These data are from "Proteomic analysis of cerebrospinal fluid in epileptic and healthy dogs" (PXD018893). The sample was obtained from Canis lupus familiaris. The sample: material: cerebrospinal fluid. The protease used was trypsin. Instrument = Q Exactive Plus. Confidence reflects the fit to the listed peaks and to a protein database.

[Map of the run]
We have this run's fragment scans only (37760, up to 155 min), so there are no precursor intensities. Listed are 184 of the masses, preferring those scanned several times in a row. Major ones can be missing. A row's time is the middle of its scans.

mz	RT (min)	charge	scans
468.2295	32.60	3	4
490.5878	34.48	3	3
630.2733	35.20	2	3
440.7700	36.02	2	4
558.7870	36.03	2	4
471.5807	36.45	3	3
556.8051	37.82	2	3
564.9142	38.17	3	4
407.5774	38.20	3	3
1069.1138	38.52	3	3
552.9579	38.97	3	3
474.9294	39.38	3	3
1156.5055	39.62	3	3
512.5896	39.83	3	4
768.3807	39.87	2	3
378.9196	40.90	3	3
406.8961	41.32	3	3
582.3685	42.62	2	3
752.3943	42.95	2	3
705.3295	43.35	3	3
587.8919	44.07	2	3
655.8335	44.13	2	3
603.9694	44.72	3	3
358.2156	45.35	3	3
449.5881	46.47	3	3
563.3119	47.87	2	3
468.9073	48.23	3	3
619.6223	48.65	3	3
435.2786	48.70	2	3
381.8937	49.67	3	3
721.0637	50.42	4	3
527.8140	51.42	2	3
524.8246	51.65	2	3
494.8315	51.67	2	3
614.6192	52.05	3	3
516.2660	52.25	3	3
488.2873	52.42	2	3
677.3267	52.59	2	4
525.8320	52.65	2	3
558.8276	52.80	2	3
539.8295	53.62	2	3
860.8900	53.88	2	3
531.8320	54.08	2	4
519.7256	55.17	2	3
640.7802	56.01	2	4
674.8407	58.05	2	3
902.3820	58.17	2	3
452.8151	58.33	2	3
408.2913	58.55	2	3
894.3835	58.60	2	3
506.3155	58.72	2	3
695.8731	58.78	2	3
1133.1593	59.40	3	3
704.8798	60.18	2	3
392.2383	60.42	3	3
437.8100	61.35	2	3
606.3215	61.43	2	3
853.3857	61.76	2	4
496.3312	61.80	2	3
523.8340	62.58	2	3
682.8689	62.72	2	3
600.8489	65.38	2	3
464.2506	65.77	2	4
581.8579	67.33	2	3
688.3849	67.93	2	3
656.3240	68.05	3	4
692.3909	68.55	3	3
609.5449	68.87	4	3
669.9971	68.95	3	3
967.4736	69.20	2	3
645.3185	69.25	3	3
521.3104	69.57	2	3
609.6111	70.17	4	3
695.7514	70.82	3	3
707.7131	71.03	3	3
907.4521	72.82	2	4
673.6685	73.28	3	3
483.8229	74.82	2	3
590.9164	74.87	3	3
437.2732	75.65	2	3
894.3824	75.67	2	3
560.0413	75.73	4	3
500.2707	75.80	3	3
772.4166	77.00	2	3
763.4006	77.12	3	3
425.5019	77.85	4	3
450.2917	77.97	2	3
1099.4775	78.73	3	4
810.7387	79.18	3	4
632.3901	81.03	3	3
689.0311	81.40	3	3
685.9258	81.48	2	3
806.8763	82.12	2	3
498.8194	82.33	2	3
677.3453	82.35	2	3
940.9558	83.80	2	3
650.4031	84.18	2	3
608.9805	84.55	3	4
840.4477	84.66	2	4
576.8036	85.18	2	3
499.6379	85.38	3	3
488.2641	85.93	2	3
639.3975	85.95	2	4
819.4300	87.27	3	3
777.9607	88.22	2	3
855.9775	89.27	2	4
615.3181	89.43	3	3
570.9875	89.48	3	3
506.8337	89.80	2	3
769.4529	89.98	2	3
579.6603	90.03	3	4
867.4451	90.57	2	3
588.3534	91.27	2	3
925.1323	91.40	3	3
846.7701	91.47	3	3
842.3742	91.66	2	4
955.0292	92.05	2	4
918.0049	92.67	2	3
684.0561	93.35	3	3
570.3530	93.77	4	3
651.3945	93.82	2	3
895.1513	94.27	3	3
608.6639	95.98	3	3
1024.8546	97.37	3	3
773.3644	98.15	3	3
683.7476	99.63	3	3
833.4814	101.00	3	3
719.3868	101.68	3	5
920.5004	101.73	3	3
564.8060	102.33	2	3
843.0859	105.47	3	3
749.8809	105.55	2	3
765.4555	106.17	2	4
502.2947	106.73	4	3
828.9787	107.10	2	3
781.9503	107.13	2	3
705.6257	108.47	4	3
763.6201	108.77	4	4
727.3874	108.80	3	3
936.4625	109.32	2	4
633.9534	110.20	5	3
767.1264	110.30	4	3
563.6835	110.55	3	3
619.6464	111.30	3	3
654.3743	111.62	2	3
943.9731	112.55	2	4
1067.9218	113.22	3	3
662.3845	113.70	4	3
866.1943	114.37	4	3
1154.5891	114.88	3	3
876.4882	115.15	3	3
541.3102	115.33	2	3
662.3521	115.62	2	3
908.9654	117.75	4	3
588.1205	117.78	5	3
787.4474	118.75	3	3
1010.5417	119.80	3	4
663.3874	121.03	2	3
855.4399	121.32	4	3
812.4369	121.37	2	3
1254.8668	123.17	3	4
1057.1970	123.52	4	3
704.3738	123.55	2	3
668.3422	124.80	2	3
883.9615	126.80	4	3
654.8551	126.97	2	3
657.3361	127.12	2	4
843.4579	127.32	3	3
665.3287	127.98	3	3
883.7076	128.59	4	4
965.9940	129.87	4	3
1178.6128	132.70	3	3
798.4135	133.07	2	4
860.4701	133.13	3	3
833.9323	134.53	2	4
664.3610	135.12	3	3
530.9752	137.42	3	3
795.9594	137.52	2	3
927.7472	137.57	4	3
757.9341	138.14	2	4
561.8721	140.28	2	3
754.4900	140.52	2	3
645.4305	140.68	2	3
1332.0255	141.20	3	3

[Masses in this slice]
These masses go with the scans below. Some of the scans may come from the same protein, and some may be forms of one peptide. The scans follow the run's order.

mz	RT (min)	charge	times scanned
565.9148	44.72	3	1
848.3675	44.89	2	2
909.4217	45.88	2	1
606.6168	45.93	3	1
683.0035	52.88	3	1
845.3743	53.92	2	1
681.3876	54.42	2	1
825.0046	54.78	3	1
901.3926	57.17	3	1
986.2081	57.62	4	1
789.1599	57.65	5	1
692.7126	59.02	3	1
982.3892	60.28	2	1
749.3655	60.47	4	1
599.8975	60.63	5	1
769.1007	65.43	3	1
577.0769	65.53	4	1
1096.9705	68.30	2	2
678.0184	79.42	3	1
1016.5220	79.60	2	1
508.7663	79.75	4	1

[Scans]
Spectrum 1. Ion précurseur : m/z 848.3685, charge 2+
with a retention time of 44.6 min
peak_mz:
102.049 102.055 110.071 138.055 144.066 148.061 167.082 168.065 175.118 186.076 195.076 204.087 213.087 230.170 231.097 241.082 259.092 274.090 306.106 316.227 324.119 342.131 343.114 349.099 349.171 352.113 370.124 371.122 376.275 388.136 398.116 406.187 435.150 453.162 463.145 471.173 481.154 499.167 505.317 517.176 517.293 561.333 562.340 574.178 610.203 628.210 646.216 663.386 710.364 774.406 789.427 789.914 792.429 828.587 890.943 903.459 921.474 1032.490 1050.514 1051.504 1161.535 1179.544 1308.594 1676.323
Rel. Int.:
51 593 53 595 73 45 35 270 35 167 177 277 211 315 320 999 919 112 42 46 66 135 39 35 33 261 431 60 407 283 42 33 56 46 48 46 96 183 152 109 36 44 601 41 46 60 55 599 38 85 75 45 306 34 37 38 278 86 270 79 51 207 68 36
Putative peptide: EEEEEEEETGEK[TMT6plex]
Estimated confidence: almost certain
From: Chromogranin-A (A0A8C0LS36)
Fragment ions: 102.055 a1 | 230.170 intact tag | 231.097 a2 | 241.082 b2-H2O | 259.092 b2 | 370.124 b3-H2O | 376.275 y1 | 388.136 b3 | 499.167 b4-H2O | 505.317 y2 | 517.176 b4 | 562.340 y3 | 628.210 b5-H2O | 646.216 b5 | 663.386 y4 | 792.429 y5 | 903.459 y6-H2O | 921.474 y6 | 1050.514 y7 | 1161.535 y8-H2O | 1308.594 y9

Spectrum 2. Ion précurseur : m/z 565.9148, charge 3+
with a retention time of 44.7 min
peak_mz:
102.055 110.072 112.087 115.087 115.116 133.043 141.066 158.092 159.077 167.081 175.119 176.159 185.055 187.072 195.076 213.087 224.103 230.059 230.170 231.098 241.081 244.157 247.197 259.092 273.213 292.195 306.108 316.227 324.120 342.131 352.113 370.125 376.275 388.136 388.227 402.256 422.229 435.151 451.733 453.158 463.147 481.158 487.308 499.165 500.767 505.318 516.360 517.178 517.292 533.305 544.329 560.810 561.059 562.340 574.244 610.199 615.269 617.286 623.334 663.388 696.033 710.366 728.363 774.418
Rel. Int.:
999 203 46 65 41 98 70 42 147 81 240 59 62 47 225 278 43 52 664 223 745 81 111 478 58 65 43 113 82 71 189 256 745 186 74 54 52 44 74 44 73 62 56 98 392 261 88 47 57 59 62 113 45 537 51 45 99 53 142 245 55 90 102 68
The same neutral mass as scan 1, at another charge and at about the same time. The peaks in common include that scan's b2, b3, b4, y1, y2, y3 and y4.
Putative peptide: EEEEEEEETGEK[TMT6plex]
Estimated confidence: almost certain
From: Chromogranin-A (A0A8C0LS36)
Fragment ions: 102.055 a1 | 141.066 int. TG-H2O | 159.077 int. TG | 187.072 int. GE | 230.170 intact tag | 231.098 a2 | 241.081 b2-H2O | 244.157 y2-H2O^2 | 259.092 b2 | 370.125 b3-H2O | 376.275 y1 | 388.136 b3 | 487.308 y2-H2O | 499.165 b4-H2O | 505.318 y2 | 517.178 b4 | 544.329 y3-H2O | 562.340 y3 | 663.388 y4 | 774.418 y5-H2O

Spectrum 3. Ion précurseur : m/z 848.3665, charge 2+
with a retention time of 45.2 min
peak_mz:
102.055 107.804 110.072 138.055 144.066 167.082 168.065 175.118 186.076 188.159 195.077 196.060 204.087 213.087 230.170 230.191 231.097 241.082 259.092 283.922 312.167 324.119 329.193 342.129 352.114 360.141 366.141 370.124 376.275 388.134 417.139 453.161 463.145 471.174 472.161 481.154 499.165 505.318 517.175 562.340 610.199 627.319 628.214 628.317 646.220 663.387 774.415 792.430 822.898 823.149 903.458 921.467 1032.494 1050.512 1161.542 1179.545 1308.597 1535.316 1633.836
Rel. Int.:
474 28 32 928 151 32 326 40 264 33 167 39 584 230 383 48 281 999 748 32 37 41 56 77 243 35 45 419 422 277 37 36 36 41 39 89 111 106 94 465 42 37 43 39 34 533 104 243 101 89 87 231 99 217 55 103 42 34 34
The same precursor as scan 1. The peaks in common include that scan's y1, y2, y3, y4, y5, y6, y7 and y9.
Putative peptide: EEEEEEEETGEK[TMT6plex]
Estimated confidence: almost certain
From: Chromogranin-A (A0A8C0LS36)
Fragment ions: 102.055 a1 | 230.170 intact tag | 231.097 a2 | 241.082 b2-H2O | 259.092 b2 | 360.141 a3 | 370.124 b3-H2O | 376.275 y1 | 388.134 b3 | 499.165 b4-H2O | 505.318 y2 | 517.175 b4 | 562.340 y3 | 628.214 b5-H2O | 646.220 b5 | 663.387 y4 | 774.415 y5-H2O | 792.430 y5 | 903.458 y6-H2O | 921.467 y6 | 1032.494 y7-H2O | 1050.512 y7 | 1161.542 y8-H2O | 1179.545 y8 | 1308.597 y9

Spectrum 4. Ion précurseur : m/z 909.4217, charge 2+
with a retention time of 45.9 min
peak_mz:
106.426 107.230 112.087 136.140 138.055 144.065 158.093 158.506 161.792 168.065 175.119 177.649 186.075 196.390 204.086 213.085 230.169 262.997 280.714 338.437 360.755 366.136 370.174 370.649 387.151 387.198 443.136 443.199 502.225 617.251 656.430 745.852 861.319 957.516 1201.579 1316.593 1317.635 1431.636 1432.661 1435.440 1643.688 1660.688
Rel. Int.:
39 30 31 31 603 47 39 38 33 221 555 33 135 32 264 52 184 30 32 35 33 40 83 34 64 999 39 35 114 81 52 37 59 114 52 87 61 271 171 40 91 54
Putative peptide: [TMT6plex]-KGLQGEDEDDDPDR
Estimated confidence: highly likely
From: Chromogranin-A (A0A8C0LS36)
Fragment ions: 112.087 Imm-R-NH3 | 158.093 y1-NH3 | 175.119 y1 | 213.085 int. DP | 230.169 intact tag | 370.174 y3-NH3 | 387.198 y3 | 443.136 int. DDDP | 502.225 y4 | 617.251 y5 | 656.430 b4 | 861.319 y7 | 957.516 b7 | 1201.579 b9 | 1431.636 b11

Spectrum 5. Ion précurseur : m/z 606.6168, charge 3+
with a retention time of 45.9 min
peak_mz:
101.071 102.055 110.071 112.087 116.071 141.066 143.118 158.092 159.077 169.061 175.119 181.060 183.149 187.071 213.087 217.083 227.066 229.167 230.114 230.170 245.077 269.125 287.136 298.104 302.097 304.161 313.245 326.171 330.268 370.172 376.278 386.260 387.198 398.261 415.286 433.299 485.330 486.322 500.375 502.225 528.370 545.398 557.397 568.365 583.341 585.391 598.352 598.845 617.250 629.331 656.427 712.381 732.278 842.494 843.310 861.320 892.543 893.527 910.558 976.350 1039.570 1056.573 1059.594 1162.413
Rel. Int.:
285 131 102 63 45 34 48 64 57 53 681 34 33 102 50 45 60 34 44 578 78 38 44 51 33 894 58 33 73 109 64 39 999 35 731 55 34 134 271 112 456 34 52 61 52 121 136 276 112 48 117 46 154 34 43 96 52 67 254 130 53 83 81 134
Same neutral mass as scan 4, in a different charge state and at about the same time. A modification may sit on another residue here, which would move the fragments between the two sites. Shared peaks include that scan's b4, y1, y3, y4, y5 and y7.
Putative peptide: K[TMT6plex]GLQGEDEDDDPDR
Estimated confidence: highly likely
From: Chromogranin-A (A0A8C0LS36)
Fragment ions: 101.071 Imm-Q | 102.055 Imm-E | 112.087 Imm-R-NH3 | 158.092 y1-NH3 | 159.077 int. GE-CO | 169.061 int. GE-H2O | 175.119 y1 | 187.071 int. GE | 213.087 int. DP | 217.083 int. ED-CO | 227.066 int. ED-H2O | 230.170 intact tag | 245.077 int. ED | 302.097 int. GED | 330.268 a1 | 370.172 y3-NH3 | 387.198 y3 | 398.261 b2-NH3 | 415.286 b2 | 500.375 a3 | 502.225 y4 | 528.370 b3 | 617.250 y5 | 656.427 b4 | 732.278 y6 | 842.494 b6 | 843.310 y7-H2O | 861.320 y7 | 976.350 y8 | 1162.413 y10

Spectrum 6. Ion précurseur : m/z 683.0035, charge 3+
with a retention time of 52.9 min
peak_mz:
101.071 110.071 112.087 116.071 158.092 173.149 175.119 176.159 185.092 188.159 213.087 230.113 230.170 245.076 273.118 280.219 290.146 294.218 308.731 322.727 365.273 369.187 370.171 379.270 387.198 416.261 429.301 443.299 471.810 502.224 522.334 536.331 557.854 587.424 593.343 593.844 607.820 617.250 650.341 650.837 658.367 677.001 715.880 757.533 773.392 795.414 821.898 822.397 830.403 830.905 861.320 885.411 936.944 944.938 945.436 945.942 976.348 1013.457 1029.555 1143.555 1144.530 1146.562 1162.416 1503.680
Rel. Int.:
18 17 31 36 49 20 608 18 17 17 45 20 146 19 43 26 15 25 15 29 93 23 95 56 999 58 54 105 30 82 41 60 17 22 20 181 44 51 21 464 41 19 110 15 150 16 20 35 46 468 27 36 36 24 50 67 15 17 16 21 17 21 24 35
Against scan 4, this peptide measures about 229.16 Da heavier. Shared peaks include scan 4's y1, y3, y4, y5 and y7.
Putative peptide: [TMT6plex]-K[TMT6plex]GLQGEDEDDDPDR
Estimated confidence: almost certain
From: Chromogranin-A (A0A8C0LS36)
Fragment ions: 101.071 Imm-Q | 112.087 Imm-R-NH3 | 158.092 y1-NH3 | 175.119 y1 | 185.092 int. DP-CO | 213.087 int. DP | 230.170 intact tag | 245.076 int. ED | 273.118 y2-NH3 | 290.146 y2 | 294.218 b1^2 | 322.727 b2^2 | 369.187 y3-H2O | 370.171 y3-NH3 | 379.270 b3^2 | 387.198 y3 | 443.299 b4^2 | 471.810 b5^2 | 502.224 y4 | 536.331 b6^2 | 587.424 b1 | 593.844 b7^2 | 617.250 y5 | 658.367 b8^2 | 677.001 prec-H2O^3 | 715.880 b9^2 | 757.533 b3 | 773.392 b10^2 | 821.898 b11-H2O^2 | 822.397 b11-NH3^2 | 830.905 b11^2 | 861.320 y7 | 936.944 b13^2 | 976.348 y8 | 1162.416 y10

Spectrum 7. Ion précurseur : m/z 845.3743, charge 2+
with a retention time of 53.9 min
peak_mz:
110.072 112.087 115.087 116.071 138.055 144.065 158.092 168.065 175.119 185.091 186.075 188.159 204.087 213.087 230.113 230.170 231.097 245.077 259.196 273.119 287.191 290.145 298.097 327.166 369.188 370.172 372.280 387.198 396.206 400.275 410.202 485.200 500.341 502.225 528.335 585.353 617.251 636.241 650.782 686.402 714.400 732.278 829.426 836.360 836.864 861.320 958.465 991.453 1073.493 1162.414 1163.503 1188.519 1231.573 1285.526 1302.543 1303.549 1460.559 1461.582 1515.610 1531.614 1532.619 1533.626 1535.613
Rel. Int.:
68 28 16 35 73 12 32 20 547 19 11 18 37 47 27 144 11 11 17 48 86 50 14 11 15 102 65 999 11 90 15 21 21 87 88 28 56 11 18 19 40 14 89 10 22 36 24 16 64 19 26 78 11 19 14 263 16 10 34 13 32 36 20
Relative to scan 5, the neutral mass is about 128.09 Da lighter. The peaks in common include scan 5's y1, y3, y4, y5, y6, y7 and y10. Moved by the same mass: scan 5's b2 to 287.191 (b1 here), b3 to 400.275 (b2 here), b4 to 528.335 (b3 here), b6 to 714.400 (b5 here).
Putative peptide: [TMT6plex]-GLQGEDEDDDPDR
Estimated confidence: almost certain
From: Chromogranin-A (A0A8C0LS36)
Fragment ions: 112.087 Imm-R-NH3 | 158.092 y1-NH3 | 175.119 y1 | 185.091 int. DP-CO | 213.087 int. DP | 230.170 intact tag | 245.077 int. ED | 259.196 a1 | 273.119 y2-NH3 | 287.191 b1 | 290.145 y2 | 369.188 y3-H2O | 370.172 y3-NH3 | 372.280 a2 | 387.198 y3 | 400.275 b2 | 485.200 y4-NH3 | 500.341 a3 | 502.225 y4 | 528.335 b3 | 585.353 b4 | 617.251 y5 | 686.402 a5 | 714.400 b5 | 732.278 y6 | 829.426 b6 | 836.360 prec-H2O^2 | 836.864 prec-NH3^2 | 861.320 y7 | 958.465 b7 | 1073.493 b8 | 1162.414 y10 | 1188.519 b9 | 1285.526 b10-H2O | 1303.549 b10

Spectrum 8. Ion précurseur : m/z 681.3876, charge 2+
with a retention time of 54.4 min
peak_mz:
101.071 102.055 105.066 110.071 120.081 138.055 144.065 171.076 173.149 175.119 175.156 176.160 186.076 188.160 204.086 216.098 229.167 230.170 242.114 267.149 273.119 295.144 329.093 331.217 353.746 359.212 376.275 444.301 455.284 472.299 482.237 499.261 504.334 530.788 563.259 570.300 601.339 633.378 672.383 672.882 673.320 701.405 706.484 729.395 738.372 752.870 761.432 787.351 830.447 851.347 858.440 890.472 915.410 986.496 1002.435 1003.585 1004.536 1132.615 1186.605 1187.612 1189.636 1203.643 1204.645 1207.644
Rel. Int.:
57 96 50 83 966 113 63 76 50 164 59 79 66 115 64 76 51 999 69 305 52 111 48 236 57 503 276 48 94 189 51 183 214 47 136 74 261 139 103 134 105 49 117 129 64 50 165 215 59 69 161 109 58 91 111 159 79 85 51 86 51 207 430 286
Putative peptide: [TMT6plex]-ELEQEQK[TMT6plex]
Estimated confidence: almost certain
From: Chromogranin-A (A0A8C0LS36)
Fragment ions: 101.071 Imm-Q | 102.055 Imm-E | 230.170 intact tag | 331.217 a1 | 359.212 b1 | 376.275 y1 | 444.301 a2 | 472.299 b2 | 504.334 y2 | 601.339 b3 | 633.378 y3 | 672.383 prec-H2O^2 | 672.882 prec-NH3^2 | 701.405 a4 | 729.395 b4 | 761.432 y4 | 830.447 a5 | 858.440 b5 | 890.472 y5 | 986.496 b6

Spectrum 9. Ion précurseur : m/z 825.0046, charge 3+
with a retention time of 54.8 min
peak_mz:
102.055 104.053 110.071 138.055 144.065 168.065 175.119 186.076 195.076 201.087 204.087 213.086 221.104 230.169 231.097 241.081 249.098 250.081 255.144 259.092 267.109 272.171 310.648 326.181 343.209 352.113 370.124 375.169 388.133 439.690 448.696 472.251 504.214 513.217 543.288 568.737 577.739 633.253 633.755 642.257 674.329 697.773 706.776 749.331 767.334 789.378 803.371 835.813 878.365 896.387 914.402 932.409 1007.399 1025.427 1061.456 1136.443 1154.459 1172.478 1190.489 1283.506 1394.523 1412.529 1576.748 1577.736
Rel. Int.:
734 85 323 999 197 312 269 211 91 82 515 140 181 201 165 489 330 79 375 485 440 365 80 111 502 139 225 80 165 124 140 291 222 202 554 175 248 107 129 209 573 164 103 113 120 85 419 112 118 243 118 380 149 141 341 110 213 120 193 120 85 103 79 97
Putative peptide: EHSRQEEEEEEEEEMAEAPR
Estimated confidence: almost certain
From: Chromogranin-A (A0A8C0LS36)
Fragment ions: 102.055 a1 | 104.053 Imm-M | 110.071 Imm-H | 175.119 y1 | 201.087 int. AE | 231.097 int. EE-CO | 241.081 int. EE-H2O | 249.098 b2-H2O | 255.144 y2-NH3 | 259.092 int. EE | 267.109 b2 | 272.171 y2 | 310.648 b5-H2O^2 | 326.181 y3-NH3 | 343.209 y3 | 370.124 int. EEE-H2O | 375.169 b6-H2O^2 | 388.133 int. EEE | 439.690 b7-H2O^2 | 448.696 b7^2 | 472.251 y4 | 504.214 b8-H2O^2 | 513.217 b8^2 | 543.288 y5 | 568.737 b9-H2O^2 | 577.739 b9^2 | 633.253 b10-H2O^2 | 633.755 b10-H2O^2 iso1 | 642.257 b10^2 | 674.329 y6 | 697.773 b11-H2O^2 | 706.776 b11^2 | 749.331 b6-H2O | 767.334 b6 | 803.371 y7 | 835.813 b13^2 | 878.365 b7-H2O | 896.387 b7 | 914.402 y8-H2O | 932.409 y8 | 1025.427 b8 | 1061.456 y9 | 1154.459 b9 | 1172.478 y19^2 | 1190.489 y10 | 1283.506 b10

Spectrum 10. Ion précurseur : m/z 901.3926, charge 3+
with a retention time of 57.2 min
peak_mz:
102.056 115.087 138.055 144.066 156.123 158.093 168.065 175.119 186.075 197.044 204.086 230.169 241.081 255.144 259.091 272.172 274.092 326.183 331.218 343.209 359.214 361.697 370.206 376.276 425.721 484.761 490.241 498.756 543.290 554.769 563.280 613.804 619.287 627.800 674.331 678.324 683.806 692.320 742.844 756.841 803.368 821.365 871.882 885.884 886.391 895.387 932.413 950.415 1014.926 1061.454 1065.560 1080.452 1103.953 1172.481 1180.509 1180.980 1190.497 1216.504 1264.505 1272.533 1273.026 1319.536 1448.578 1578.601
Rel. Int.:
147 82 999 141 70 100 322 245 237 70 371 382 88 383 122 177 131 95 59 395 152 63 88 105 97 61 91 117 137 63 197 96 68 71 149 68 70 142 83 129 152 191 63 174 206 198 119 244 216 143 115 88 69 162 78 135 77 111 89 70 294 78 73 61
Compared with scan 9, the neutral mass is about 229.16 Da heavier. Shared peaks include that scan's y3, y5, y6, y7, y8, y9, y10 and y19^2. Shifted by that mass, divided by the ion's charge: scan 9's b7^2 to 563.280, b8^2 to 627.800, b9^2 to 692.320, b10^2 to 756.841, b11^2 to 821.365.
Putative peptide: [TMT6plex]-EHSRQEEEEEEEEEMAEAPR
Estimated confidence: almost certain
From: Chromogranin-A (A0A8C0LS36)
Fragment ions: 102.056 Imm-E | 158.093 y1-NH3 | 175.119 y1 | 230.169 intact tag | 241.081 int. EE-H2O | 255.144 y2-NH3 | 259.091 int. EE | 272.172 y2 | 326.183 y3-NH3 | 331.218 a1 | 343.209 y3 | 359.214 b1 | 361.697 b4-NH3^2 | 370.206 b4^2 | 425.721 b5-NH3^2 | 490.241 b6-NH3^2 | 498.756 b6^2 | 543.290 y5 | 554.769 b7-NH3^2 | 563.280 b7^2 | 619.287 b8-NH3^2 | 627.800 b8^2 | 674.331 y6 | 683.806 b9-NH3^2 | 692.320 b9^2 | 756.841 b10^2 | 803.368 y7 | 821.365 b11^2 | 885.884 b12^2 | 886.391 b12^2 iso1 | 895.387 prec-H2O^3 | 932.413 y8 | 950.415 b13^2 | 1014.926 b14^2 | 1061.454 y9 | 1080.452 b15^2 | 1103.953 y18^2 | 1172.481 y19^2 | 1190.497 y10 | 1319.536 y11 | 1448.578 y12

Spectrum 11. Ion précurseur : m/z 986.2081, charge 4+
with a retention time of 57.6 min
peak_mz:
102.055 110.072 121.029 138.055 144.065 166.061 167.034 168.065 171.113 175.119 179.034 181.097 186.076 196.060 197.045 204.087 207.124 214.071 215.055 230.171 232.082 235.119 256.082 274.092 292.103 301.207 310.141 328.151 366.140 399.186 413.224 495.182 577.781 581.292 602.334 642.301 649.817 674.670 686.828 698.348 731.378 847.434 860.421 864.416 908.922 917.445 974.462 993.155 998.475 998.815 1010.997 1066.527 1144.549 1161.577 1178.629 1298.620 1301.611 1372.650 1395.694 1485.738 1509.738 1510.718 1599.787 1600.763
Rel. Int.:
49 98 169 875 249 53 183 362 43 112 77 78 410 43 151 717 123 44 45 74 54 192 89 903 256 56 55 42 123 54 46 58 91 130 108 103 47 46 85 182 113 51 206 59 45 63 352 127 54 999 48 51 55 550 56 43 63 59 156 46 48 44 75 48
Putative peptide: [TMT6plex]-AATEEENPTEALNPHPSLGHQETHR plus O-linked sugar of composition HexNAc1Hex1NeuAc2 (+947.323 Da), site not determined
Estimated confidence: highly likely
From: Chromogranin-A (A0A8C0LS36)
Fragment ions: 102.055 Imm-E | 110.072 Imm-H | 138.055 HexNAc fragment oxonium | 144.065 HexNAc fragment oxonium | 168.065 HexNAc-2H2O oxonium | 171.113 int. LG | 175.119 y1 | 186.076 HexNAc-H2O oxonium | 204.087 HexNAc oxonium | 207.124 int. PH-CO | 230.171 intact tag | 235.119 int. PH | 274.092 NeuAc-H2O oxonium | 292.103 NeuAc oxonium | 301.207 b1 | 310.141 int. PTE-H2O | 328.151 int. PTE | 366.140 HexHexNAc oxonium | 399.186 int. PTEA | 413.224 y3 | 581.292 y10^2 | 602.334 b4 | 649.817 y11^2 | 698.348 y12^2 | 731.378 b5 | 847.434 y15^2 | 860.421 b6 | 864.416 y7 | 908.922 b15-NH3^2 | 917.445 b15^2 | 974.462 b7 | 998.815 Y0^3 | 1010.997 y18^2 | 1066.527 Y1^3 | 1144.549 y10-NH3 | 1161.577 y10 | 1298.620 y11 | 1301.611 b10 | 1372.650 b11 | 1395.694 y12 | 1485.738 b12 | 1509.738 y13 | 1599.787 b13

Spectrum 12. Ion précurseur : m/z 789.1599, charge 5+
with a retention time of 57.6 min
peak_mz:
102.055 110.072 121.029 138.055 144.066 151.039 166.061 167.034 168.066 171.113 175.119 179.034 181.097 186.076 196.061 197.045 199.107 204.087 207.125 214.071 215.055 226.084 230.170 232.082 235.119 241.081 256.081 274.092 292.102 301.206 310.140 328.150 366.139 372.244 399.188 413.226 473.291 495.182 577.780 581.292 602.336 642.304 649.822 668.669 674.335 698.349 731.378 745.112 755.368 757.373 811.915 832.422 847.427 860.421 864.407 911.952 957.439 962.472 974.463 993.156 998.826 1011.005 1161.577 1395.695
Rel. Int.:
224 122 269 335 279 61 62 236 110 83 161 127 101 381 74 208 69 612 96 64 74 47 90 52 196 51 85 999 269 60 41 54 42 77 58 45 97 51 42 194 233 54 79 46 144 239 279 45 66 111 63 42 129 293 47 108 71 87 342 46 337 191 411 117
Putative peptide: [TMT6plex]-AATEEENPTEALNPHPSLGHQETHR with O-linked sugar of composition HexNAc1Hex1NeuAc2 (+947.323 Da) (unlocalised)
Estimated confidence: highly likely
From: Chromogranin-A (A0A8C0LS36)
Fragment ions: 102.055 Imm-E | 110.072 Imm-H | 138.055 HexNAc fragment oxonium | 144.066 HexNAc fragment oxonium | 168.066 HexNAc-2H2O oxonium | 171.113 int. LG | 175.119 y1 | 181.097 int. PT-H2O | 186.076 HexNAc-H2O oxonium | 199.107 int. PT | 204.087 HexNAc oxonium | 207.125 int. PH-CO | 230.170 intact tag | 235.119 int. PH | 274.092 NeuAc-H2O oxonium | 292.102 NeuAc oxonium | 301.206 b1 | 310.140 int. PTE-H2O | 328.150 int. PTE | 366.139 HexHexNAc oxonium | 372.244 b2 | 399.188 int. PTEA | 413.226 y3 | 473.291 b3 | 581.292 y10^2 | 602.336 b4 | 649.822 y11^2 | 674.335 y18^3 | 698.349 y12^2 | 731.378 b5 | 755.368 y13^2 | 811.915 y14^2 | 832.422 a6 | 847.427 y15^2 | 860.421 b6 | 864.407 y7 | 911.952 y16^2 | 957.439 b7-NH3 | 962.472 y17^2 | 974.463 b7 | 998.826 Y0^3 | 1011.005 y18^2 | 1161.577 y10 | 1395.695 y12

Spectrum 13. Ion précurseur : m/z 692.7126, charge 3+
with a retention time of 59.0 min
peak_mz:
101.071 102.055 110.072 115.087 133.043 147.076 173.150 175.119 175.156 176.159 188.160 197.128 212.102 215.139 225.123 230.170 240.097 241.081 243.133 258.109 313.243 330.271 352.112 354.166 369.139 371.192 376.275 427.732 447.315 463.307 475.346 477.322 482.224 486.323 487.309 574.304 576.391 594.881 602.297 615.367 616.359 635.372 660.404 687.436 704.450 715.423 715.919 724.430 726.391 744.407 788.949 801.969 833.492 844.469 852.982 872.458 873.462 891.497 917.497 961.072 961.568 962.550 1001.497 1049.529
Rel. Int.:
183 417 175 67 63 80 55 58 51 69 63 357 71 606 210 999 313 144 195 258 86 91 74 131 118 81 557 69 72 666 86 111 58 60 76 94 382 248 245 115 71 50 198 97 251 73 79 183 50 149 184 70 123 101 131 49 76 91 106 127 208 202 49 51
Putative peptide: ELEQEQK[TMT6plex]EEQLSK[TMT6plex]
Estimated confidence: almost certain
From: Chromogranin-A (A0A8C0LS36)
Fragment ions: 101.071 Imm-Q | 102.055 a1 | 215.139 a2 | 225.123 b2-H2O | 230.170 intact tag | 240.097 int. EQ-H2O | 243.133 b2 | 258.109 int. EQ | 354.166 b3-H2O | 371.192 int. LEQ | 376.275 y1 | 463.307 y2 | 482.224 b4-H2O | 486.323 int. QK[TMT6plex] | 487.309 int. K[TMT6plex]E | 576.391 y3 | 615.367 int. EQK[TMT6plex] | 660.404 y7^2 | 704.450 y4 | 715.423 y8-H2O^2 | 715.919 y8-NH3^2 | 724.430 y8^2 | 744.407 int. EQK[TMT6plex]E | 788.949 y9^2 | 833.492 y5 | 844.469 y10-NH3^2 | 852.982 y10^2 | 917.497 y11^2

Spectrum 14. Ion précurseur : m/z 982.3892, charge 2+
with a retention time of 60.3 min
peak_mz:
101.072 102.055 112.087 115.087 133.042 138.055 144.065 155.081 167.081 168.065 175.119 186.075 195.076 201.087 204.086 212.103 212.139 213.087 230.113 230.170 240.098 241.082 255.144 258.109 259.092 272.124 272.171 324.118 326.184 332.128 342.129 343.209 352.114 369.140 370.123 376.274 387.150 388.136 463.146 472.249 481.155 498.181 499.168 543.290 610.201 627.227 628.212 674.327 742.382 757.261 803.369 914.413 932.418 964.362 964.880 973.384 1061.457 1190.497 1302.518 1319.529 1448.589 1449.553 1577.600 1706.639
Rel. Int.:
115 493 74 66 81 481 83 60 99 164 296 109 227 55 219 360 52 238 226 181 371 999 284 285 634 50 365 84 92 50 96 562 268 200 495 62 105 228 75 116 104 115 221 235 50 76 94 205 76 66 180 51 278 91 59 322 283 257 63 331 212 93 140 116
Compared with scan 9, the neutral mass is about 509.23 Da lighter. Recurring here: scan 9's y3, y4, y5, y6, y7, y8, y9 and y10. Moved by the same mass: that scan's b6 to 258.109 (b2 here), b7 to 387.150 (b3 here).
Putative peptide: QEEEEEEEEEMAEAPR
Estimated confidence: almost certain
From: Chromogranin-A (A0A8C0LS36)
Fragment ions: 101.072 a1 | 102.055 Imm-E | 112.087 Imm-R-NH3 | 175.119 y1 | 201.087 int. AE | 230.113 a2 | 240.098 b2-H2O | 241.082 b2-NH3 | 255.144 y2-NH3 | 258.109 b2 | 259.092 int. EE | 272.124 int. AEA | 272.171 y2 | 326.184 y3-NH3 | 332.128 int. EMA | 343.209 y3 | 369.140 b3-H2O | 370.123 b3-NH3 | 387.150 b3 | 388.136 int. EEE | 472.249 y4 | 498.181 b4-H2O | 499.168 b4-NH3 | 543.290 y5 | 627.227 b5-H2O | 628.212 b5-NH3 | 674.327 y6 | 757.261 b6-NH3 | 803.369 y7 | 914.413 y8-H2O | 932.418 y8 | 973.384 prec-H2O^2 | 1061.457 y9 | 1190.497 y10 | 1302.518 y11-NH3 | 1319.529 y11 | 1448.589 y12

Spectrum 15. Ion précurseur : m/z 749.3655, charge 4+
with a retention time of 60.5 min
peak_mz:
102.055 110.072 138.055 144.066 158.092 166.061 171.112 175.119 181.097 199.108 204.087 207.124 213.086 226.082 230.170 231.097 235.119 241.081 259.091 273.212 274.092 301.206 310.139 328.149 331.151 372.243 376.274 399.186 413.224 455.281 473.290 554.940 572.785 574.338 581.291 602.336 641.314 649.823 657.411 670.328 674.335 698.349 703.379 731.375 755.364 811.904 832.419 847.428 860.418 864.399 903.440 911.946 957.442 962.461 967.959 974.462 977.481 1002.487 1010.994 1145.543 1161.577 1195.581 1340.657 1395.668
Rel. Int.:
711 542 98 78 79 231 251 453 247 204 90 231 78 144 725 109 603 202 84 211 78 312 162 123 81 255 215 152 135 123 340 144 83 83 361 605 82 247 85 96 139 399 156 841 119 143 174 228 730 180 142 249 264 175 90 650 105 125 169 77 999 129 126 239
Putative peptide: [TMT6plex]-AATEEENPTEALNPHPSLGHQETHR
Estimated confidence: almost certain
From: Chromogranin-A (A0A8C0LS36)
Fragment ions: 102.055 Imm-E | 110.072 Imm-H | 158.092 y1-NH3 | 171.112 int. LG | 175.119 y1 | 181.097 int. PT-H2O | 199.108 int. PT | 207.124 int. PH-CO | 213.086 int. TE-H2O | 230.170 intact tag | 231.097 int. TE | 235.119 int. PH | 241.081 int. EE-H2O | 259.091 int. EE | 273.212 a1 | 301.206 b1 | 310.139 int. PTE-H2O | 328.149 int. PTE | 372.243 b2 | 399.186 int. PTEA | 413.224 y3 | 455.281 b3-H2O | 473.290 b3 | 572.785 y10-NH3^2 | 574.338 a4 | 581.291 y10^2 | 602.336 b4 | 641.314 y11-NH3^2 | 649.823 y11^2 | 670.328 y5 | 674.335 y18^3 | 698.349 y12^2 | 703.379 a5 | 731.375 b5 | 755.364 y13^2 | 811.904 y14^2 | 832.419 a6 | 847.428 y15^2 | 860.418 b6 | 864.399 y7 | 903.440 y16-NH3^2 | 911.946 y16^2 | 957.442 b7-NH3 | 962.461 y17^2 | 974.462 b7 | 977.481 y8 | 1002.487 y18-NH3^2 | 1010.994 y18^2 | 1161.577 y10 | 1395.668 y12

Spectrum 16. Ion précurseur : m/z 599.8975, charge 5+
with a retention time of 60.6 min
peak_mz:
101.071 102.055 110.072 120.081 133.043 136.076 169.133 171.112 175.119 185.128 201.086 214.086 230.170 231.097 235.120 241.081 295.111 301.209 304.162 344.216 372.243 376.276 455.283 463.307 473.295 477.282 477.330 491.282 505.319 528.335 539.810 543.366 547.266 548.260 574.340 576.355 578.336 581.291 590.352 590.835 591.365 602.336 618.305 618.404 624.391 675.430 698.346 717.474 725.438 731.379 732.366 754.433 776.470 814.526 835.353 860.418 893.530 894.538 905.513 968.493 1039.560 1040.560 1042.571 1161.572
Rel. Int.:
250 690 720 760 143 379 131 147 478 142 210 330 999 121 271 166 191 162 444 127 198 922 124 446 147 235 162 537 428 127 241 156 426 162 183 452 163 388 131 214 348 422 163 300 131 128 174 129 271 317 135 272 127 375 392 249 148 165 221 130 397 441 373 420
Putative peptide: [TMT6plex]-AATEEENPTEALNPHPSLGHQETHR as its M+1 isotope
Estimated confidence: highly likely
From: Chromogranin-A (A0A8C0LS36)
Fragment ions: 101.071 Imm-Q | 102.055 Imm-E | 110.072 Imm-H | 175.119 y1 | 230.170 intact tag | 301.209 b1 | 372.243 b2 | 455.283 b3-H2O | 473.295 b3 | 574.340 a4 | 581.291 y10^2 | 602.336 b4 | 698.346 y12^2 | 731.379 b5 | 860.418 b6 | 1161.572 y10

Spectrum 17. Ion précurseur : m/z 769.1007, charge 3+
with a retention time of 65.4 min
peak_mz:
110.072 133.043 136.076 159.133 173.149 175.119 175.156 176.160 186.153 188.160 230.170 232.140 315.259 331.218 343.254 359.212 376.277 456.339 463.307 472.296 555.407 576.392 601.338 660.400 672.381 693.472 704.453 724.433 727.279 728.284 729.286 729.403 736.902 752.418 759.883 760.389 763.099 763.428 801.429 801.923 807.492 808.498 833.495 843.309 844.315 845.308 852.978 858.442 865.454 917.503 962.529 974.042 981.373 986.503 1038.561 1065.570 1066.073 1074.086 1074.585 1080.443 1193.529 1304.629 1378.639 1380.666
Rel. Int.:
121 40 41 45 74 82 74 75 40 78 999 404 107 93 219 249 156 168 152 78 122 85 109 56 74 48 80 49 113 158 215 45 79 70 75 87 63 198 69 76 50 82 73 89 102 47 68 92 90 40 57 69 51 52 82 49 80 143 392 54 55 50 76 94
Compared with scan 13, this peptide measures about 229.16 Da heavier. Shared peaks include scan 13's y2, y3, y4, y5, y7^2, y8^2, y10^2 and y11^2. Moved by the same mass: scan 13's b2 to 472.296.
Putative peptide: [TMT6plex]-ELEQEQK[TMT6plex]EEQLSK[TMT6plex]
Estimated confidence: almost certain
From: Chromogranin-A (A0A8C0LS36)
Fragment ions: 230.170 intact tag | 331.218 a1 | 359.212 b1 | 376.277 y1 | 463.307 y2 | 472.296 b2 | 576.392 y3 | 601.338 b3 | 660.400 y7^2 | 672.381 b7^2 | 704.453 y4 | 724.433 y8^2 | 729.403 b4 | 736.902 b8^2 | 763.099 prec-H2O^3 | 763.428 prec-NH3^3 | 801.429 b9^2 | 801.923 b9^2 iso1 | 833.495 y5 | 852.978 y10^2 | 858.442 b5 | 865.454 b10^2 | 917.503 y11^2 | 962.529 y6 | 974.042 y12^2 | 986.503 b6

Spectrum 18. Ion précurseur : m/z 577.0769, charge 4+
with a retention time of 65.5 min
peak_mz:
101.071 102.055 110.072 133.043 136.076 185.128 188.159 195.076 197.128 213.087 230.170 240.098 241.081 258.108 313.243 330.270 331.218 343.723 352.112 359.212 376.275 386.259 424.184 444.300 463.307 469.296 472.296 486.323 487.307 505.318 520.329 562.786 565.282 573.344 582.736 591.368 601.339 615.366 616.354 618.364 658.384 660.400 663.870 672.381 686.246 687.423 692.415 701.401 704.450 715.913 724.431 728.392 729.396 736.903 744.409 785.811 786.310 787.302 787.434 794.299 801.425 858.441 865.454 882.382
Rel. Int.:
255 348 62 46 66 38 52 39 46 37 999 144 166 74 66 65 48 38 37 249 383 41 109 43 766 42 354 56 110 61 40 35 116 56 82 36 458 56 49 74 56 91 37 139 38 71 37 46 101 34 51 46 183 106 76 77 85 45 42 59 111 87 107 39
The same neutral mass as scan 17, in a different charge state and at about the same time. Recurring here: scan 17's b8^2, b9^2, b10^2, y1, y2, y4, y7^2 and y8^2.
Putative peptide: [TMT6plex]-ELEQEQK[TMT6plex]EEQLSK[TMT6plex]
Estimated confidence: almost certain
From: Chromogranin-A (A0A8C0LS36)
Fragment ions: 101.071 Imm-Q | 102.055 Imm-E | 230.170 intact tag | 240.098 int. EQ-H2O | 258.108 int. EQ | 331.218 a1 | 343.723 y4-H2O^2 | 359.212 b1 | 376.275 y1 | 444.300 a2 | 463.307 y2 | 469.296 int. K[TMT6plex]E-H2O | 472.296 b2 | 486.323 int. QK[TMT6plex] | 487.307 int. K[TMT6plex]E | 573.344 a3 | 601.339 b3 | 615.366 int. EQK[TMT6plex] | 616.354 int. K[TMT6plex]EE | 660.400 y7^2 | 663.870 b7-NH3^2 | 672.381 b7^2 | 687.423 y4-NH3 | 701.401 a4 | 704.450 y4 | 715.913 y8-NH3^2 | 724.431 y8^2 | 728.392 b8-NH3^2 | 729.396 b4 | 736.903 b8^2 | 744.409 int. EQK[TMT6plex]E | 801.425 b9^2 | 858.441 b5 | 865.454 b10^2

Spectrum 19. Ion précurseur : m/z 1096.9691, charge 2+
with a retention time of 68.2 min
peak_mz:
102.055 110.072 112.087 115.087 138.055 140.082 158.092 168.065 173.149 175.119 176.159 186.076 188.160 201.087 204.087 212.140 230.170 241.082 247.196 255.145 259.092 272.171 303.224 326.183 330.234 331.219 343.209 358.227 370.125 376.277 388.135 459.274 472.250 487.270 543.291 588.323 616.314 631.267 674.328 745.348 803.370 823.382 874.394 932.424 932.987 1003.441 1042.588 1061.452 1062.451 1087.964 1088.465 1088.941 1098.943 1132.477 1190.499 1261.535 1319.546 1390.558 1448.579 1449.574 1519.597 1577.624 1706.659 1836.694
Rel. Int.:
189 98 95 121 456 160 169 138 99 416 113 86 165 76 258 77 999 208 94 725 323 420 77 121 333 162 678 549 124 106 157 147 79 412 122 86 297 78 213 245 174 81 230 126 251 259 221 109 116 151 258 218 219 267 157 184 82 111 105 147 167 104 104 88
Relative to scan 14, this peptide measures about 229.16 Da heavier. Shared peaks include scan 14's y5, y6, y7, y8, y9, y10, y11 and y12. Shifted by that mass: scan 14's b2 to 487.270, b3 to 616.314.
Putative peptide: [TMT6plex]-QEEEEEEEEEMAEAPR
Estimated confidence: almost certain
From: Chromogranin-A (A0A8C0LS36)
Fragment ions: 102.055 Imm-E | 112.087 Imm-R-NH3 | 158.092 y1-NH3 | 175.119 y1 | 201.087 int. AE | 230.170 intact tag | 241.082 int. EE-H2O | 255.145 y2-NH3 | 259.092 int. EE | 272.171 y2 | 326.183 y3-NH3 | 330.234 a1 | 343.209 y3 | 358.227 b1 | 370.125 int. EEE-H2O | 388.135 int. EEE | 459.274 a2 | 472.250 y4 | 487.270 b2 | 543.291 y5 | 588.323 a3 | 616.314 b3 | 674.328 y6 | 745.348 b4 | 803.370 y7 | 874.394 b5 | 932.424 y8 | 1003.441 b6 | 1061.452 y9 | 1062.451 y9 iso1 | 1087.964 prec-H2O^2 | 1088.465 prec-NH3^2 | 1132.477 b7 | 1190.499 y10 | 1261.535 b8 | 1319.546 y11 | 1390.558 b9 | 1448.579 y12 | 1449.574 y12 iso1 | 1519.597 b10 | 1577.624 y13 | 1706.659 y14

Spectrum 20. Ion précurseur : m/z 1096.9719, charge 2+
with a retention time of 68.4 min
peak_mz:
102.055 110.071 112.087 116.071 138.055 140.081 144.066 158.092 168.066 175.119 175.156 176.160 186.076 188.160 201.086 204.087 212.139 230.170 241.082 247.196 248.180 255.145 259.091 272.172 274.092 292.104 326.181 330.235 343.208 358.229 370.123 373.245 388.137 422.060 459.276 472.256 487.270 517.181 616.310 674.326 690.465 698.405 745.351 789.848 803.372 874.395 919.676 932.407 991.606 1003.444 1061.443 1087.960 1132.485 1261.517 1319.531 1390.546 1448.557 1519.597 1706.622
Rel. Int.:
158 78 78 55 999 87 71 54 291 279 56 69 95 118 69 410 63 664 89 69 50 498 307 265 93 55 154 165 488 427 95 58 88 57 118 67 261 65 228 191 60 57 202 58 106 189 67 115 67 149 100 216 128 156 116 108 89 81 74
The same precursor as scan 19 and at about the same time. Recurring here: scan 19's y3, y4, y6, y7, y8, y9, y11 and y12.
Putative peptide: [TMT6plex]-QEEEEEEEEEMAEAPR
Estimated confidence: almost certain
From: Chromogranin-A (A0A8C0LS36)
Fragment ions: 102.055 Imm-E | 112.087 Imm-R-NH3 | 158.092 y1-NH3 | 175.119 y1 | 201.086 int. AE | 230.170 intact tag | 241.082 int. EE-H2O | 255.145 y2-NH3 | 259.091 int. EE | 272.172 y2 | 326.181 y3-NH3 | 330.235 a1 | 343.208 y3 | 358.229 b1 | 459.276 a2 | 472.256 y4 | 487.270 b2 | 616.310 b3 | 674.326 y6 | 745.351 b4 | 803.372 y7 | 874.395 b5 | 932.407 y8 | 1003.444 b6 | 1061.443 y9 | 1087.960 prec-H2O^2 | 1132.485 b7 | 1261.517 b8 | 1319.531 y11 | 1390.546 b9 | 1448.557 y12 | 1519.597 b10

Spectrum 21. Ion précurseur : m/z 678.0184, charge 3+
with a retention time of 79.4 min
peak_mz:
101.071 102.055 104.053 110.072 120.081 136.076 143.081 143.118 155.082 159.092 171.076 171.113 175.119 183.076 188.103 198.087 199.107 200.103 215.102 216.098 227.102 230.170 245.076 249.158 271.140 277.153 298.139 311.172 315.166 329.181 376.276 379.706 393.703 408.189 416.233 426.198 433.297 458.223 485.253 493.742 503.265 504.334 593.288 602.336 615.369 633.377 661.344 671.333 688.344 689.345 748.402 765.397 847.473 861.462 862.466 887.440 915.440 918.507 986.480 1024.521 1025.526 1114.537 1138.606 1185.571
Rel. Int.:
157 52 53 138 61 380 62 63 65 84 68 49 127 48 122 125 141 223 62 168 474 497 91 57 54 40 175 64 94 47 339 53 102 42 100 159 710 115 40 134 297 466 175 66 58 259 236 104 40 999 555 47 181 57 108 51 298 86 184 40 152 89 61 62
Putative peptide: [TMT6plex]-GESWPEAQAVDEAGK[TMT6plex]
Estimated confidence: almost certain
From: Chromogranin-A (A0A8C0LS36)
Fragment ions: 101.071 Imm-Q | 102.055 Imm-E | 143.118 int. AV-CO | 159.092 Imm-W | 171.113 int. AV | 199.107 int. PE-CO | 200.103 int. AQ | 215.102 int. VD | 227.102 int. PE | 230.170 intact tag | 245.076 int. DE | 271.140 int. AQA | 298.139 int. PEA | 376.276 y1 | 416.233 b2 | 426.198 int. PEAQ | 433.297 y2 | 485.253 b3-H2O | 503.265 b3 | 504.334 y3 | 615.369 y4-H2O | 633.377 y4 | 671.333 b4-H2O | 689.345 b4 | 748.402 y5 | 765.397 y12^2 | 847.473 y6 | 887.440 a6 | 915.440 b6 | 918.507 y7 | 986.480 b7 | 1114.537 b8 | 1185.571 b9

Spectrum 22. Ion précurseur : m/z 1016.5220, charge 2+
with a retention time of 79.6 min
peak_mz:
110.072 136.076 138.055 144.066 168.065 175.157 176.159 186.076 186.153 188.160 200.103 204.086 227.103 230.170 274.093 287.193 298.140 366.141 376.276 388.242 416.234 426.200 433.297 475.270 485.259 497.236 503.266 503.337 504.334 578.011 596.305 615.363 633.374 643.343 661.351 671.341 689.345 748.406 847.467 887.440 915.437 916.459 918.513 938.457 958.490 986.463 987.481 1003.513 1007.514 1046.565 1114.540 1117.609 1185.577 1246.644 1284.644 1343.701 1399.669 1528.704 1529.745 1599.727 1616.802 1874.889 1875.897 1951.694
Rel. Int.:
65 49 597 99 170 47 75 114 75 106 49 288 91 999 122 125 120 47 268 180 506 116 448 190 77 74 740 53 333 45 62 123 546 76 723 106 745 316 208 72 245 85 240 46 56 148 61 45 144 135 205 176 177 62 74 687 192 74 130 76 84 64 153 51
The same neutral mass as scan 21, at another charge and at about the same time. Shared peaks include scan 21's b9, y1, y2, y3, y4, y5, y6 and y7.
Putative peptide: [TMT6plex]-GESWPEAQAVDEAGK[TMT6plex]
Estimated confidence: almost certain
From: Chromogranin-A (A0A8C0LS36)
Fragment ions: 200.103 int. AQ | 227.103 int. PE | 230.170 intact tag | 287.193 b1 | 298.140 int. PEA | 376.276 y1 | 388.242 a2 | 416.234 b2 | 426.200 int. PEAQ | 433.297 y2 | 475.270 a3 | 485.259 b3-H2O | 497.236 int. PEAQA | 503.266 b3 | 504.334 y3 | 596.305 int. PEAQAV | 615.363 y4-H2O | 633.374 y4 | 661.351 a4 | 671.341 b4-H2O | 689.345 b4 | 748.406 y5 | 847.467 y6 | 887.440 a6 | 915.437 b6 | 918.513 y7 | 986.463 b7 | 1007.514 prec-H2O^2 | 1046.565 y8 | 1114.540 b8 | 1117.609 y9 | 1185.577 b9 | 1246.644 y10 | 1284.644 b10 | 1343.701 y11 | 1399.669 b11 | 1528.704 b12 | 1599.727 b13 | 1616.802 y13

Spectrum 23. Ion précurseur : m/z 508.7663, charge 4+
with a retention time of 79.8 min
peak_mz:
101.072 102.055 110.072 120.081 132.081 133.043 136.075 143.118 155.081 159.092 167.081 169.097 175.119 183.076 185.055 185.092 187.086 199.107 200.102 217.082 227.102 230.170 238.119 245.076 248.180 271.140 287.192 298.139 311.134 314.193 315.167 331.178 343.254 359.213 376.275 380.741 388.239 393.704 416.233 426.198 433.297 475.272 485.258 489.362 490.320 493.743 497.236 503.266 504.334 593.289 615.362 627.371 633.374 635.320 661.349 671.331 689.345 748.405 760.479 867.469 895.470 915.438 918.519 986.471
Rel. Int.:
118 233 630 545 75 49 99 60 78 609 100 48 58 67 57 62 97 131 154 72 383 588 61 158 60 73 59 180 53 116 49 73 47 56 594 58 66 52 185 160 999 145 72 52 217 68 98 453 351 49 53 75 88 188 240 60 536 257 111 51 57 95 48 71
The same neutral mass as scan 21, in a different charge state and at about the same time. Recurring here: that scan's b4, b6, b7, y1, y2, y3, y4 and y5.
Putative peptide: [TMT6plex]-GESWPEAQAVDEAGK[TMT6plex]
Estimated confidence: almost certain
From: Chromogranin-A (A0A8C0LS36)
Fragment ions: 101.072 Imm-Q | 102.055 Imm-E | 159.092 Imm-W | 199.107 int. PE-CO | 200.102 int. AQ | 217.082 int. ES | 227.102 int. PE | 230.170 intact tag | 245.076 int. DE | 271.140 int. AQA | 287.192 b1 | 298.139 int. PEA | 376.275 y1 | 388.239 a2 | 416.233 b2 | 426.198 int. PEAQ | 433.297 y2 | 475.272 a3 | 485.258 b3-H2O | 497.236 int. PEAQA | 503.266 b3 | 504.334 y3 | 615.362 y4-H2O | 633.374 y4 | 661.349 a4 | 671.331 b4-H2O | 689.345 b4 | 748.405 y5 | 915.438 b6 | 986.471 b7

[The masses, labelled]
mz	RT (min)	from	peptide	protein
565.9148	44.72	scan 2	EEEEEEEETGEK[TMT6plex]	Chromogranin-A (A0A8C0LS36)
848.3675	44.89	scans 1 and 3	EEEEEEEETGEK[TMT6plex]	Chromogranin-A (A0A8C0LS36)
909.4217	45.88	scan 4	[TMT6plex]-KGLQGEDEDDDPDR	Chromogranin-A (A0A8C0LS36)
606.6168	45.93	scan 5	K[TMT6plex]GLQGEDEDDDPDR	Chromogranin-A (A0A8C0LS36)
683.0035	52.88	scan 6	[TMT6plex]-K[TMT6plex]GLQGEDEDDDPDR	Chromogranin-A (A0A8C0LS36)
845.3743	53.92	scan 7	[TMT6plex]-GLQGEDEDDDPDR	Chromogranin-A (A0A8C0LS36)
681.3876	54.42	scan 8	[TMT6plex]-ELEQEQK[TMT6plex]	Chromogranin-A (A0A8C0LS36)
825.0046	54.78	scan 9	EHSRQEEEEEEEEEMAEAPR	Chromogranin-A (A0A8C0LS36)
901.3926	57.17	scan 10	[TMT6plex]-EHSRQEEEEEEEEEMAEAPR	Chromogranin-A (A0A8C0LS36)
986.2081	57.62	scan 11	[TMT6plex]-AATEEENPTEALNPHPSLGHQETHR with O-linked sugar of composition HexNAc1Hex1NeuAc2 (+947.323 Da) (unlocalised)	Chromogranin-A (A0A8C0LS36)
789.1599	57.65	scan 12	[TMT6plex]-AATEEENPTEALNPHPSLGHQETHR with O-linked sugar of composition HexNAc1Hex1NeuAc2 (+947.323 Da) (unlocalised)	Chromogranin-A (A0A8C0LS36)
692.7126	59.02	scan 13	ELEQEQK[TMT6plex]EEQLSK[TMT6plex]	Chromogranin-A (A0A8C0LS36)
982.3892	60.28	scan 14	QEEEEEEEEEMAEAPR	Chromogranin-A (A0A8C0LS36)
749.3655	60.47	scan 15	[TMT6plex]-AATEEENPTEALNPHPSLGHQETHR	Chromogranin-A (A0A8C0LS36)
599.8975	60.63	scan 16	[TMT6plex]-AATEEENPTEALNPHPSLGHQETHR as its M+1 isotope	Chromogranin-A (A0A8C0LS36)
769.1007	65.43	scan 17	[TMT6plex]-ELEQEQK[TMT6plex]EEQLSK[TMT6plex]	Chromogranin-A (A0A8C0LS36)
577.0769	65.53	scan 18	[TMT6plex]-ELEQEQK[TMT6plex]EEQLSK[TMT6plex]	Chromogranin-A (A0A8C0LS36)
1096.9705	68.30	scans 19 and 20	[TMT6plex]-QEEEEEEEEEMAEAPR	Chromogranin-A (A0A8C0LS36)
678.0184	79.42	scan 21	[TMT6plex]-GESWPEAQAVDEAGK[TMT6plex]	Chromogranin-A (A0A8C0LS36)
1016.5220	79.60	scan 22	[TMT6plex]-GESWPEAQAVDEAGK[TMT6plex]	Chromogranin-A (A0A8C0LS36)
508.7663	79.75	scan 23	[TMT6plex]-GESWPEAQAVDEAGK[TMT6plex]	Chromogranin-A (A0A8C0LS36)

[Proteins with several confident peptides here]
- Scans 1, 2, 3, 4, 5, 6, 7, 8, 9, 10, 11, 12, 13, 14, 15, 16, 17, 18, 19, 20, 21, 22 and 23: 9 peptides of Chromogranin-A (A0A8C0LS36). These scans cover residues 533-584, 600-619, 629-641 and 662-675 of its 762 residues.